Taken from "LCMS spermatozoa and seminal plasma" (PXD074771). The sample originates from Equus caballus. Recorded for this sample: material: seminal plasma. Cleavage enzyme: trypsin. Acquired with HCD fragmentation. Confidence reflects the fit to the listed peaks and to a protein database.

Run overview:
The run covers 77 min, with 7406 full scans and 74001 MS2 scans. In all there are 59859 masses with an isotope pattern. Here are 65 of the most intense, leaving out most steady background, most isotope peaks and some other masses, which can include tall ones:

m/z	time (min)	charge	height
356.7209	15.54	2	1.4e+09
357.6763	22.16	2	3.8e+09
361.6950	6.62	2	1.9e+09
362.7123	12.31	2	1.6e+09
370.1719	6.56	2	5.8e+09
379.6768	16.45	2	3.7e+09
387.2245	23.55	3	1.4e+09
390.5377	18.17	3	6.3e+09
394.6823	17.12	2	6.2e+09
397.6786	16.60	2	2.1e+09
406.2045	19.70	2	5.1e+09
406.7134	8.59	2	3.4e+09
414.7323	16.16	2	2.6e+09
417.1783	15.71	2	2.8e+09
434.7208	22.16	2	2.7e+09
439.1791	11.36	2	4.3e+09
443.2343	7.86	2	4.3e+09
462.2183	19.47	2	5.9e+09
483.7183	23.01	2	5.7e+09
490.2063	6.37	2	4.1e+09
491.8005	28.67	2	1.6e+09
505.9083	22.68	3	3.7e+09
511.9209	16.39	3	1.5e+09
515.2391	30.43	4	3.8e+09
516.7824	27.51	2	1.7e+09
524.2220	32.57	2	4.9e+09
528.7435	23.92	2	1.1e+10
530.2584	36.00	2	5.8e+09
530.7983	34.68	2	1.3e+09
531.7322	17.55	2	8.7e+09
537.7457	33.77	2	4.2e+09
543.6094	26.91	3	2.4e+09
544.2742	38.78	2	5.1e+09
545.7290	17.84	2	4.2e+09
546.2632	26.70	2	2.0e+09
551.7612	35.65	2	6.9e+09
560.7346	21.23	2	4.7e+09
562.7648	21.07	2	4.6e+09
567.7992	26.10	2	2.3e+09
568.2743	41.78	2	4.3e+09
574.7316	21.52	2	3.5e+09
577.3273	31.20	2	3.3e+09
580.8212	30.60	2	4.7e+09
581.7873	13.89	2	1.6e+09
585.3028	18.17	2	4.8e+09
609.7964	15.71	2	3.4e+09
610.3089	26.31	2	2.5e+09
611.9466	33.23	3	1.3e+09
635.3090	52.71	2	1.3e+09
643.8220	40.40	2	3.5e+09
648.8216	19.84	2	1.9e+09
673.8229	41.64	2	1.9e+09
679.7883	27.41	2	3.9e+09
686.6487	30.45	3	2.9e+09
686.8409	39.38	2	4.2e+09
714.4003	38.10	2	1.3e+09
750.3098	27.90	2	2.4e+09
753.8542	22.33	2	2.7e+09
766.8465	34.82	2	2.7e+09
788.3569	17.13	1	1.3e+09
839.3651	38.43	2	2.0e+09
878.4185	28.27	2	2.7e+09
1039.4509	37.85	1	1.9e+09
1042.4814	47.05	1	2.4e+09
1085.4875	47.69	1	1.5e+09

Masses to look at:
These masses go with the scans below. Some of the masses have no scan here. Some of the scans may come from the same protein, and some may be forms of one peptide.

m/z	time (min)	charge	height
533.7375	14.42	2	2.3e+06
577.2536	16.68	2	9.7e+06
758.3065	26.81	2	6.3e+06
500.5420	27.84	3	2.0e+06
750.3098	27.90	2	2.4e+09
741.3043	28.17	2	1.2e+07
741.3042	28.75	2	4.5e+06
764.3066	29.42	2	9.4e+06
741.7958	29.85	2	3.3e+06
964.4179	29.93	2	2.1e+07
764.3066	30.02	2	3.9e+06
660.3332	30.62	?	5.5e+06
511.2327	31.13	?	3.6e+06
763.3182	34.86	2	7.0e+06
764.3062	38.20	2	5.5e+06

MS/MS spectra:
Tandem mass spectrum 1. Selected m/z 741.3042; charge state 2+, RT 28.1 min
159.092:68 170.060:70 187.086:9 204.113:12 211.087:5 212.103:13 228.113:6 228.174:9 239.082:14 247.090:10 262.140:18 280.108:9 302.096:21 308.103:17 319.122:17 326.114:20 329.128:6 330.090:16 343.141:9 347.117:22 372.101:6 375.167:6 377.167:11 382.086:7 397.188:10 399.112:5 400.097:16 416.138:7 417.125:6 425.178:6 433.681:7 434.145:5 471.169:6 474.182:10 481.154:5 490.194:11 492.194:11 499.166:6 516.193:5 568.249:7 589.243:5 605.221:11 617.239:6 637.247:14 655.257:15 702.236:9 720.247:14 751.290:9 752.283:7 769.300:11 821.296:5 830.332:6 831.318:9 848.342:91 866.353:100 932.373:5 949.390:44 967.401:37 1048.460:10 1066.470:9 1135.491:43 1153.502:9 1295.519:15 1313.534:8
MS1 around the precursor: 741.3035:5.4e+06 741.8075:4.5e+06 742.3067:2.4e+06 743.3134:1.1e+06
Annotation: 848.342 y7, 159.092 immonium W, 949.390 y8, 1135.491 y10, 347.117 b2, 262.140 y2, 319.122 a2, 1295.519 y11, 637.247 y5, 212.103 int. PN, 377.167 y3, 1048.460 y9, 474.182 y4, 831.318 y7-NH3, 702.236 int. PNYD[Dehydrated]DD, 751.290 y6, 568.249 y10²⁺, 416.138 b3-H2O, 830.332 y7-H2O, 375.167 int. PNY, 434.145 b3
Proposed sequence: WC[Carbamidomethyl]SVTPNYD[Dehydrated]DDK
Confidence: moderate, 70%
Other possibilities: WC[Carbamidomethyl]SVT[Dehydrated]PNYDDDK (very weak, 5%)
From: Fibronectin type-II domain-containing protein (A0A3Q2IDD1), if the peptide is right

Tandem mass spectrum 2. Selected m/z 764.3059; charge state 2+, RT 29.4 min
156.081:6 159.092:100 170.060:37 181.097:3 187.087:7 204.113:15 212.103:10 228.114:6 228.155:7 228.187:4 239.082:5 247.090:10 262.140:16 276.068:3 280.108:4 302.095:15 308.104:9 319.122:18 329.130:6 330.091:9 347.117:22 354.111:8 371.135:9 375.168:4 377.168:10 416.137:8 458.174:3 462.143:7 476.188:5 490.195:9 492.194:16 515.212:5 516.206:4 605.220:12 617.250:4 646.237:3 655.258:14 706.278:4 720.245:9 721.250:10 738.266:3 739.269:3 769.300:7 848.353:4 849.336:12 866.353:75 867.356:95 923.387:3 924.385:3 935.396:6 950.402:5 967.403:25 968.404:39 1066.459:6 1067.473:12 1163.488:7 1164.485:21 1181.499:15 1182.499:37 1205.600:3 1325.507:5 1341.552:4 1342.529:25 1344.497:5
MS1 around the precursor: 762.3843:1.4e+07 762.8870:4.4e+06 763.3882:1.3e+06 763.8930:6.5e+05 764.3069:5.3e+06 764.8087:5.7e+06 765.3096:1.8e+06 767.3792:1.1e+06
Annotation: 159.092 immonium W, 866.353 y7, 967.403 y8, 347.117 b2, 319.122 a2, 492.194 y4, 262.140 y2, 1181.499 y10, 655.258 y5, 605.220 int. PNYDD, 377.168 y3, 212.103 int. PN, 490.195 int. PNYD, 720.245 int. PNYDDD, 1163.488 y10-H2O, 769.300 y6, 462.143 b3, 375.168 int. PNY, 276.068 int. C[Carbamidomethyl]S[Formyl]
Proposed sequence: WC[Carbamidomethyl]S[Formyl]VTPNYDDDK
Confidence: strong, 90%
From: Fibronectin type-II domain-containing protein (A0A3Q2IDD1)

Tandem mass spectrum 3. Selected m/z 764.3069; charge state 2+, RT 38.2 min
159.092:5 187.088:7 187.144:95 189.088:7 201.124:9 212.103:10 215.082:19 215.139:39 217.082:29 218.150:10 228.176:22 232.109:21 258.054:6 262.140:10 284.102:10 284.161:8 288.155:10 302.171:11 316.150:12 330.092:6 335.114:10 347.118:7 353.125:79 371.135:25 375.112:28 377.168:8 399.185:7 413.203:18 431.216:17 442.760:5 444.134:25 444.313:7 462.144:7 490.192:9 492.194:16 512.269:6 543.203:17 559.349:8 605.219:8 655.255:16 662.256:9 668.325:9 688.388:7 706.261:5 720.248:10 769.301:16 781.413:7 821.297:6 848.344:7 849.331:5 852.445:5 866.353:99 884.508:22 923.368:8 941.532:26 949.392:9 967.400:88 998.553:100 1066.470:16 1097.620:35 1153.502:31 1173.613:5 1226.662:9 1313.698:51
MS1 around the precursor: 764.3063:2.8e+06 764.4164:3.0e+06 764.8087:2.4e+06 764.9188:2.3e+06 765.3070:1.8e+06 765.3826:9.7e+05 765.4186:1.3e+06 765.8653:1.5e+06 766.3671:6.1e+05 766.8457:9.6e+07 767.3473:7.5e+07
The same precursor as scan 2, but 9 min later. A modification may sit on another residue here, which would move the fragments between the two sites. Shared peaks include that scan's b3, y2, y3, y4, y5, y6, y7 and y8.
Annotation: 866.353 y7, 967.400 y8, 1153.502 y10, 375.112 b2, 444.134 b3-H2O, 215.082 b1, 543.203 b4-H2O, 1066.470 y9, 655.255 y5, 492.194 y4, 769.301 y6, 262.140 y2, 288.155 int. SVT, 720.248 int. PNYDDD, 662.256 b5, 490.192 int. PNYD, 949.392 y8-H2O, 377.168 y3, 605.219 int. PNYDD, 347.118 a2, 462.144 b3, 187.088 a1, 848.344 y7-H2O, 159.092 immonium W, 849.331 y7-NH3
Proposed sequence: [Formyl]-WC[Carbamidomethyl]SVTPNYDDDK
Confidence: strong, 90%
From: Fibronectin type-II domain-containing protein (A0A3Q2IDD1)

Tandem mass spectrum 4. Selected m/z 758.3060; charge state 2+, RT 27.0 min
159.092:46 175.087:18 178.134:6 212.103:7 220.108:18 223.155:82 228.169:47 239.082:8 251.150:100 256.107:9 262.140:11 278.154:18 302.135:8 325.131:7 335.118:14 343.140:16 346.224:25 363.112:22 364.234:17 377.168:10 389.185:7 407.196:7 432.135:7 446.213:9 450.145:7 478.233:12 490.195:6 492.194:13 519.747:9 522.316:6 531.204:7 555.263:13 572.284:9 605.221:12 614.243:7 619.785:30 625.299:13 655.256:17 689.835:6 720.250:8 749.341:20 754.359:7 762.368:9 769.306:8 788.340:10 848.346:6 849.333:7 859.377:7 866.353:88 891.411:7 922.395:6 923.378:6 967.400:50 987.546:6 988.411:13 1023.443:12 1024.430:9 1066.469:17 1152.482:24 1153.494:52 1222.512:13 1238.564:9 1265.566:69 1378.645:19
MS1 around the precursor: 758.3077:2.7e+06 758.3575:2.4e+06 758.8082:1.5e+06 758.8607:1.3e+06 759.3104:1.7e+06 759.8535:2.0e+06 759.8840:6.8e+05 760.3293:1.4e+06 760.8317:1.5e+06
Compared with scan 2, this peptide measures about 12.00 Da lighter. The peaks in common include that scan's y2, y3, y4, y5, y6, y7 and y8. Shifted by that mass: scan 2's b3 to 450.145.
Annotation: 866.353 y7, 1153.494 y10, 967.400 y8, 159.092 immonium W, 363.112 b2, 175.087 a1, 655.256 y5, 1066.469 y9, 335.118 a2, 492.194 y4, 605.221 int. PNYDD, 262.140 y2, 377.168 y3, 769.306 y6, 720.250 int. PNYDDD, 531.204 b4-H2O, 432.135 b3-H2O, 849.333 y7-NH3, 450.145 b3, 848.346 y7-H2O, 490.195 int. PNYD
Proposed sequence: W[Oxidation]C[Carbamidomethyl]SVTPNYDDDK
Confidence: strong, 90%
From: Fibronectin type-II domain-containing protein (A0A3Q2IDD1)

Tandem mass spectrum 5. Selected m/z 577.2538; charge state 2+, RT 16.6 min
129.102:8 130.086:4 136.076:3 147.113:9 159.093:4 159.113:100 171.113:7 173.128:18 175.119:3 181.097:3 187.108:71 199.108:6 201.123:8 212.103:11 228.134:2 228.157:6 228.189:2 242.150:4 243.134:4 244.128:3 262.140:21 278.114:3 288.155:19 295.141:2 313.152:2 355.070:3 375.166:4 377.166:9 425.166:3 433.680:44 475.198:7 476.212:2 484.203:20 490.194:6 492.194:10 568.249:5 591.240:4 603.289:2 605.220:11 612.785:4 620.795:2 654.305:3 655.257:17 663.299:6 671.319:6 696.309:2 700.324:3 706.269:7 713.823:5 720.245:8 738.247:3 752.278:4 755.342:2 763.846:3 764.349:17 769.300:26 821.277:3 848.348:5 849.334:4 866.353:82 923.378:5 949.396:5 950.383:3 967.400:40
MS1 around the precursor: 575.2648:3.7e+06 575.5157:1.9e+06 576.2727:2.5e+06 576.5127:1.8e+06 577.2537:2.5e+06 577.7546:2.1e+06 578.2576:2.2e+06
Against scan 4, the neutral mass is about 362.10 Da lighter. The peaks in common include scan 4's y2, y3, y4, y5, y6, y7 and y8.
Annotation: 159.113 a2, 866.353 y7, 187.108 b2, 433.680 y7²⁺, 967.400 y8, 769.300 y6, 262.140 y2, 484.203 y8²⁺, 288.155 b3, 173.128 int. VT-CO, 655.257 y5, 605.220 int. PNYDD, 212.103 int. PN, 492.194 y4, 147.113 y1, 377.166 y3, 720.245 int. PNYDDD, 129.102 y1-H2O, 201.123 int. VT, 171.113 int. TP-CO, 475.198 y8-H2O²⁺, 490.194 int. PNYD, 199.108 int. TP, 568.249 precursor-H2O²⁺, 848.348 y7-H2O, 949.396 y8-H2O, 130.086 y1-NH3, 375.166 int. PNY, 752.278 y6-NH3, 136.076 immonium Y, 244.128 y2-H2O, 425.166 y7-NH3²⁺, 278.114 int. NY, 181.097 int. TP-H2O, 295.141 int. TPN-H2O, 476.212 int. TPNY, 313.152 int. TPN
Proposed sequence: SVTPNYDDDK
Confidence: very strong, 99%
From: Fibronectin type-II domain-containing protein (A0A3Q2IDD1)

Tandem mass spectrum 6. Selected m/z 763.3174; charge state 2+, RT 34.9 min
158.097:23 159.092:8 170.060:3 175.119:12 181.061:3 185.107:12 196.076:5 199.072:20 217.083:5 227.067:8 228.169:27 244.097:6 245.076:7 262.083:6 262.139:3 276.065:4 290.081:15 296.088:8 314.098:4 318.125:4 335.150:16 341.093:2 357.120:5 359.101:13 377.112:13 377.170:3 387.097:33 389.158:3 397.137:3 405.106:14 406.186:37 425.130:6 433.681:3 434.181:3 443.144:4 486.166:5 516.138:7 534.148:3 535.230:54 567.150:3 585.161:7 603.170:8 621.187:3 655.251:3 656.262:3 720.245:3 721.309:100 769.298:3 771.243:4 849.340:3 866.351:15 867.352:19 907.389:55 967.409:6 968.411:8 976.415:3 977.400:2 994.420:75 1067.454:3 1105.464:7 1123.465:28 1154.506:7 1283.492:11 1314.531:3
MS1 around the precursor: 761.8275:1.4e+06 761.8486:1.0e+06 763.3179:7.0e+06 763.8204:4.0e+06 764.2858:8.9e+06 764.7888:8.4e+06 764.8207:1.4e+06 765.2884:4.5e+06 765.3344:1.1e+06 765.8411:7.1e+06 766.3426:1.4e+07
Annotation: 866.351 y7, 185.107 a1, 159.092 immonium W, 967.409 y8, 377.170 y3, 434.181 y7²⁺+i, 262.139 y2, 433.681 y7²⁺, 769.298 y6, 849.340 y7-NH3, 655.251 y5
Proposed sequence: [Delta:H(2)C(2)]-WC[Carbamidomethyl]SVTPNYDDDK
Confidence: weak, 40%
From: Fibronectin type-II domain-containing protein (A0A3Q2IDD1), if the peptide is right

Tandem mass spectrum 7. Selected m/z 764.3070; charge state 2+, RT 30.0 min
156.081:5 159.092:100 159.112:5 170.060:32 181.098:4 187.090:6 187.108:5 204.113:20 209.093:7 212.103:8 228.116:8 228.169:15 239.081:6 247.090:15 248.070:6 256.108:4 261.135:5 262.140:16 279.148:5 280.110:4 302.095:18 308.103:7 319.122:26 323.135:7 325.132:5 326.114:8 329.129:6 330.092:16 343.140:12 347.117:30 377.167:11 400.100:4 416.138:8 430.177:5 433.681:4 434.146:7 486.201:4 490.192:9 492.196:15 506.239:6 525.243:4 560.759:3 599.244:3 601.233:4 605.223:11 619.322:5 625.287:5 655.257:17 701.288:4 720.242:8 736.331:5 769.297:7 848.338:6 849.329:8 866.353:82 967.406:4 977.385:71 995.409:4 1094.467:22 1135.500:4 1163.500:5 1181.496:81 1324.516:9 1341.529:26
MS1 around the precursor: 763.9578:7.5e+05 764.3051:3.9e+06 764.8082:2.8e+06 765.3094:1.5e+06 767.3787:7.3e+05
Same precursor as scan 3, but 8 min earlier. A modification may sit on another residue here, which would move the fragments between the two sites. Recurring here: that scan's y2, y3, y4, y5, y6 and y7.
Annotation: 159.092 immonium W, 866.353 y7, 1181.496 y10, 977.385 y8-H2O, 347.117 b2, 1341.529 y11, 319.122 a2, 1094.467 y9, 655.257 y5, 262.140 y2, 492.196 y4, 605.223 int. PNYDD, 377.167 y3, 490.192 int. PNYD, 1324.516 y11-NH3, 720.242 int. PNYDDD, 849.329 y7-NH3, 212.103 int. PN, 416.138 b3-H2O, 769.297 y6, 434.146 b3, 848.338 y7-H2O, 248.070 int. C[Carbamidomethyl]S, 187.108 int. SV, 159.112 int. SV-CO, 433.681 y7²⁺
Proposed sequence: WC[Carbamidomethyl]SVT[Formyl]PNYDDDK
Confidence: strong, 85%
From: Fibronectin type-II domain-containing protein (A0A3Q2IDD1)

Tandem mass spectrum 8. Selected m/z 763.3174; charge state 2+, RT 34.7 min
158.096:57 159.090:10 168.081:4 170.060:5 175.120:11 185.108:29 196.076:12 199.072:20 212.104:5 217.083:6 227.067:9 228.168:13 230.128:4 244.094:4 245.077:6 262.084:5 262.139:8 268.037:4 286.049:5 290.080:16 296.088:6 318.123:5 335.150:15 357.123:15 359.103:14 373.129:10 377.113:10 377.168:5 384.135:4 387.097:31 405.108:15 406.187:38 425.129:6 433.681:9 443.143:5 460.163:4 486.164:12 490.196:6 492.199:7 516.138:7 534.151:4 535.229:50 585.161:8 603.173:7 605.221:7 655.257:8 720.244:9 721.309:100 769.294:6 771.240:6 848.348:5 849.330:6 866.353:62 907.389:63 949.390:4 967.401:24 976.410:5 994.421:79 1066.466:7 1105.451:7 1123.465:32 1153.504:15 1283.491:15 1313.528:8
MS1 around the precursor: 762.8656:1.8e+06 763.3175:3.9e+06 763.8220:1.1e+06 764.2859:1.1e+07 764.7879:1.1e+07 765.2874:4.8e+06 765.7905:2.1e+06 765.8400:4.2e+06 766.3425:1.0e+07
Relative to scan 2, the neutral mass is about 1.98 Da lighter. Shared peaks include that scan's y2, y3, y4, y5, y6, y7 and y8. Shifted by that mass: scan 2's b3 to 460.163.
Annotation: 866.353 y7, 185.108 a1, 967.401 y8, 1153.504 y10, 159.090 immonium W, 373.129 b2, 720.244 int. PNYDDD, 433.681 y7²⁺, 655.257 y5, 1313.528 y11, 262.139 y2, 1066.466 y9, 605.221 int. PNYDD, 492.199 y4, 849.330 y7-NH3, 769.294 y6, 490.196 int. PNYD, 848.348 y7-H2O, 377.168 y3, 460.163 b3, 949.390 y8-H2O
Proposed sequence: [Delta:H(2)C(2)]-WC[Carbamidomethyl]SVTPNYDDDK
Confidence: strong, 90%
From: Fibronectin type-II domain-containing protein (A0A3Q2IDD1)

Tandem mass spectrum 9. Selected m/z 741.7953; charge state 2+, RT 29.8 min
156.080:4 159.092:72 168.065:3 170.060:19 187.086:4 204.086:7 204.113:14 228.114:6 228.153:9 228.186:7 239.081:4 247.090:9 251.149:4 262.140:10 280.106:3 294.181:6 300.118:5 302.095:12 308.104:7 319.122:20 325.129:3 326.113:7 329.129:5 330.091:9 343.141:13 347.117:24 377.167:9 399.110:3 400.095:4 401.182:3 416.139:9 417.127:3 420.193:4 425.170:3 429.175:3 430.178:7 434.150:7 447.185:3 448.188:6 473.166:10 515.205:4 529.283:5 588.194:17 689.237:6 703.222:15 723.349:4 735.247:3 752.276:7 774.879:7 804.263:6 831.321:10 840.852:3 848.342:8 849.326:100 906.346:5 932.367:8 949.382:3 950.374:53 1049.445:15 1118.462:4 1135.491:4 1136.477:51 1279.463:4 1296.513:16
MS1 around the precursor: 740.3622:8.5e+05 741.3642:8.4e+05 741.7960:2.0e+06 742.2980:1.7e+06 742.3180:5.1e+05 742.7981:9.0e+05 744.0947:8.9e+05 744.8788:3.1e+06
Compared with scan 2, the neutral mass is about 45.02 Da lighter. Shared peaks include scan 2's b2, y2 and y3. Shifted by that mass: that scan's y10 to 1136.477.
Annotation: 849.326 y7, 159.092 immonium W, 950.374 y8, 1136.477 y10, 347.117 b2, 319.122 a2, 588.194 int. PN[Ammonia-loss]YDD, 1296.513 y11, 703.222 int. PN[Ammonia-loss]YDDD, 1049.445 y9, 831.321 y7-H2O, 473.166 int. PN[Ammonia-loss]YD, 262.140 y2, 416.139 b3-H2O, 377.167 y3, 932.367 y8-H2O, 434.150 b3, 752.276 y6, 448.188 int. C[Carbamidomethyl]SVT, 1118.462 y10-H2O, 515.205 b4-H2O, 425.170 y7²⁺, 735.247 y6-NH3
Proposed sequence: WC[Carbamidomethyl]SVTPN[Ammonia-loss]YDDDK
Confidence: moderate, 70%
From: Fibronectin type-II domain-containing protein (A0A3Q2IDD1), if the peptide is right

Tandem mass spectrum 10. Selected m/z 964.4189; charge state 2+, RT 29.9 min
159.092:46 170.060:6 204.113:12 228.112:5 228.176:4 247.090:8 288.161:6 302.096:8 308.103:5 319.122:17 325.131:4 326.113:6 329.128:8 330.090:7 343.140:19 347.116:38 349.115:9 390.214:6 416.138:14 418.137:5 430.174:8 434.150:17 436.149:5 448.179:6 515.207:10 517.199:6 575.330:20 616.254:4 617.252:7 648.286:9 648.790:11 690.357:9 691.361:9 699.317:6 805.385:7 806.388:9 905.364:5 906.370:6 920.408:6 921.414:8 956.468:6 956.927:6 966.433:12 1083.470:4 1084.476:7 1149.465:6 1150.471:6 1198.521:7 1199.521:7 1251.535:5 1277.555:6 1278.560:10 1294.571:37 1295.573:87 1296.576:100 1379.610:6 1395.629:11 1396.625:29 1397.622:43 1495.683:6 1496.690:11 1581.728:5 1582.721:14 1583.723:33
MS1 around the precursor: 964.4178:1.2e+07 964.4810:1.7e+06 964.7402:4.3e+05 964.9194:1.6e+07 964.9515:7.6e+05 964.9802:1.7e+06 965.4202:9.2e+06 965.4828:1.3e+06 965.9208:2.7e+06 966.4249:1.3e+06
Against scan 7, this peptide measures about 400.22 Da heavier. Recurring here: scan 7's b2 and b3. Shifted by that mass: scan 7's y10 to 1581.728 (y13 here).
Annotation: 159.092 immonium W, 347.116 b2, 1294.571 y10, 575.330 y4, 319.122 a2, 434.150 b3, 416.138 b3-H2O, 1395.629 y11, 515.207 b4-H2O, 1278.560 y10-NH3+i, 690.357 y5, 805.385 y6, 1277.555 y10-NH3, 920.408 y7, 390.214 y3, 1581.728 y13, 1083.470 y8, 616.254 b5-H2O
Proposed sequence: WC[Carbamidomethyl]SVTPNYDDDK[Carbamidomethyl]GWK
Confidence: moderate, 70%
From: Fibronectin type-II domain-containing protein (A0A3Q2IDD1), if the peptide is right

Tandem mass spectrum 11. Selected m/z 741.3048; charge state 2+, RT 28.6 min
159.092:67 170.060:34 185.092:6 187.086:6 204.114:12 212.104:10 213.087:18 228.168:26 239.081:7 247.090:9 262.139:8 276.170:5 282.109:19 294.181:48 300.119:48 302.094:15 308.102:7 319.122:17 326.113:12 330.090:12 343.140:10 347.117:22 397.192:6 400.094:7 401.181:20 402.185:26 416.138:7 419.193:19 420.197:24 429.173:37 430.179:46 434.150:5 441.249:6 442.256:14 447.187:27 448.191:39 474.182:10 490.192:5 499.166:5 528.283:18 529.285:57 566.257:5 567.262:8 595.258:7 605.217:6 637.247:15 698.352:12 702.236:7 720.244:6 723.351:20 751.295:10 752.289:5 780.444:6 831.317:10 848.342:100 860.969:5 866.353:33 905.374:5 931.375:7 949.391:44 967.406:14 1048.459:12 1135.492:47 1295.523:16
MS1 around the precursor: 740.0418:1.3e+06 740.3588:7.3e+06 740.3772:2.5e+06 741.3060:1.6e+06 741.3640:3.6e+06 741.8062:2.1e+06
Annotation: -
Proposed sequence: no confident match

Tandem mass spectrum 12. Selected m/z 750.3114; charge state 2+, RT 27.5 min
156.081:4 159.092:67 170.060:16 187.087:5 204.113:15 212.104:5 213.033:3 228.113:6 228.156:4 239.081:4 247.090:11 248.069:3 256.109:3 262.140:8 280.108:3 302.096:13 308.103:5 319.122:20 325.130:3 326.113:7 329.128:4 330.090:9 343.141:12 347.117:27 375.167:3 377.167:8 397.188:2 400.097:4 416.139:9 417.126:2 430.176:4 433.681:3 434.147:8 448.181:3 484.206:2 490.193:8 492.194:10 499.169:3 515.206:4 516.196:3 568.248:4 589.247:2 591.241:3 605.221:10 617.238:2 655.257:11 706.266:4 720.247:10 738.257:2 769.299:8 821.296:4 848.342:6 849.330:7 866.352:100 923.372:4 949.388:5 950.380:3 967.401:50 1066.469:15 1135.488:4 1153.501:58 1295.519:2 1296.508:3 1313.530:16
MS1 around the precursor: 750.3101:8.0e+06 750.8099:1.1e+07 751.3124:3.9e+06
Against scan 4, this peptide measures about 15.99 Da lighter. The peaks in common include scan 4's y3, y4, y5, y6, y7, y8, y9 and y10. Moved by the same mass: that scan's b2 to 347.117, b3 to 434.147.
Annotation: 866.352 y7, 159.092 immonium W, 1153.501 y10, 967.401 y8, 347.117 b2, 319.122 a2, 1313.530 y11, 1066.469 y9, 655.257 y5, 492.194 y4, 605.221 int. PNYDD, 720.247 int. PNYDDD, 416.139 b3-H2O, 262.140 y2, 769.299 y6, 434.147 b3, 377.167 y3, 490.193 int. PNYD, 849.330 y7-NH3, 848.342 y7-H2O, 949.388 y8-H2O, 212.104 int. PN, 515.206 b4-H2O, 1135.488 y10-H2O, 568.248 y10-H2O²⁺, 433.681 y7²⁺, 1296.508 y11-NH3, 375.167 int. PNY, 950.380 y8-NH3, 248.069 int. C[Carbamidomethyl]S, 484.206 y8²⁺, 1295.519 y11-H2O
Proposed sequence: WC[Carbamidomethyl]SVTPNYDDDK
Confidence: very strong, 99%
From: Fibronectin type-II domain-containing protein (A0A3Q2IDD1)

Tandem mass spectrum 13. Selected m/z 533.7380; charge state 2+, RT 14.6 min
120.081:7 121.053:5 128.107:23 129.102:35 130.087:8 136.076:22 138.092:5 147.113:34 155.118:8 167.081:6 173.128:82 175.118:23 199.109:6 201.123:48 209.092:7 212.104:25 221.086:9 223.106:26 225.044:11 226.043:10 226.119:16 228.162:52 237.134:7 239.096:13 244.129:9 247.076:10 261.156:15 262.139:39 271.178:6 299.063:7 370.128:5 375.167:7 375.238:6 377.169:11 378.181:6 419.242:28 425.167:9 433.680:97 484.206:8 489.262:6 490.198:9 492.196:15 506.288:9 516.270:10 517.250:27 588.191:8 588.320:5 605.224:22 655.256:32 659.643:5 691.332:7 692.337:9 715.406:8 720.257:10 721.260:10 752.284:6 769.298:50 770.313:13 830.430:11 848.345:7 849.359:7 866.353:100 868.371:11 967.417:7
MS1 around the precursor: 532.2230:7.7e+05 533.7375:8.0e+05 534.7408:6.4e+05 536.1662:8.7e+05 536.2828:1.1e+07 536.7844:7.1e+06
Relative to scan 5, the neutral mass is about 87.03 Da lighter. The peaks in common include scan 5's y2, y3, y4, y5, y6, y7, y7²⁺ and y8²⁺. Moved by the same mass: that scan's b3 to 201.123 (b2 here).
Annotation: 866.353 y7, 433.680 y7²⁺, 173.128 a2, 769.298 y6, 201.123 b2, 262.139 y2, 129.102 y1-H2O, 147.113 y1, 655.256 y5, 212.104 int. PN, 136.076 immonium Y, 605.224 int. PNYDD, 492.196 y4, 377.169 y3, 244.129 y2-H2O, 425.167 y7-NH3²⁺, 130.087 y1-NH3, 484.206 y8²⁺, 375.167 int. PNY, 848.345 y7-H2O, 199.109 int. TP
Proposed sequence: VTPNYDDDK
Confidence: very strong, 99%
From: Fibronectin type-II domain-containing protein (A0A3Q2IDD1)

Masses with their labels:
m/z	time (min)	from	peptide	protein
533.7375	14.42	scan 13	VTPNYDDDK	Fibronectin type-II domain-containing protein (A0A3Q2IDD1)
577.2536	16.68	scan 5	SVTPNYDDDK	Fibronectin type-II domain-containing protein (A0A3Q2IDD1)
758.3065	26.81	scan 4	W[Oxidation]C[Carbamidomethyl]SVTPNYDDDK	Fibronectin type-II domain-containing protein (A0A3Q2IDD1)
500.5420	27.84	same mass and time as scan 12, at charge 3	WC[Carbamidomethyl]SVTPNYDDDK	Fibronectin type-II domain-containing protein (A0A3Q2IDD1)
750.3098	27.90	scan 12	WC[Carbamidomethyl]SVTPNYDDDK	Fibronectin type-II domain-containing protein (A0A3Q2IDD1)
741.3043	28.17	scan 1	WC[Carbamidomethyl]SVTPNYD[Dehydrated]DDK (uncertain)	Fibronectin type-II domain-containing protein (A0A3Q2IDD1), if the peptide is right
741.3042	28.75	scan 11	not assigned	-
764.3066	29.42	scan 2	WC[Carbamidomethyl]S[Formyl]VTPNYDDDK	Fibronectin type-II domain-containing protein (A0A3Q2IDD1)
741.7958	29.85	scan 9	WC[Carbamidomethyl]SVTPN[Ammonia-loss]YDDDK (uncertain)	Fibronectin type-II domain-containing protein (A0A3Q2IDD1), if the peptide is right
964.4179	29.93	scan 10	WC[Carbamidomethyl]SVTPNYDDDK[Carbamidomethyl]GWK (uncertain)	Fibronectin type-II domain-containing protein (A0A3Q2IDD1), if the peptide is right
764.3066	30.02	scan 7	WC[Carbamidomethyl]SVT[Formyl]PNYDDDK	Fibronectin type-II domain-containing protein (A0A3Q2IDD1)
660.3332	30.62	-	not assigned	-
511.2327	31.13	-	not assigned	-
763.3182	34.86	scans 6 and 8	[Delta:H(2)C(2)]-WC[Carbamidomethyl]SVTPNYDDDK	Fibronectin type-II domain-containing protein (A0A3Q2IDD1)
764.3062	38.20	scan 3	[Formyl]-WC[Carbamidomethyl]SVTPNYDDDK	Fibronectin type-II domain-containing protein (A0A3Q2IDD1)

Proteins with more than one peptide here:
- Scans 2, 3, 4, 5, 7, 8, 12 and 13: 3 peptides of Fibronectin type-II domain-containing protein (A0A3Q2IDD1). These scans cover residues 70-81 of its 86 residues. Scans 1, 6, 9 and 10 may belong here too.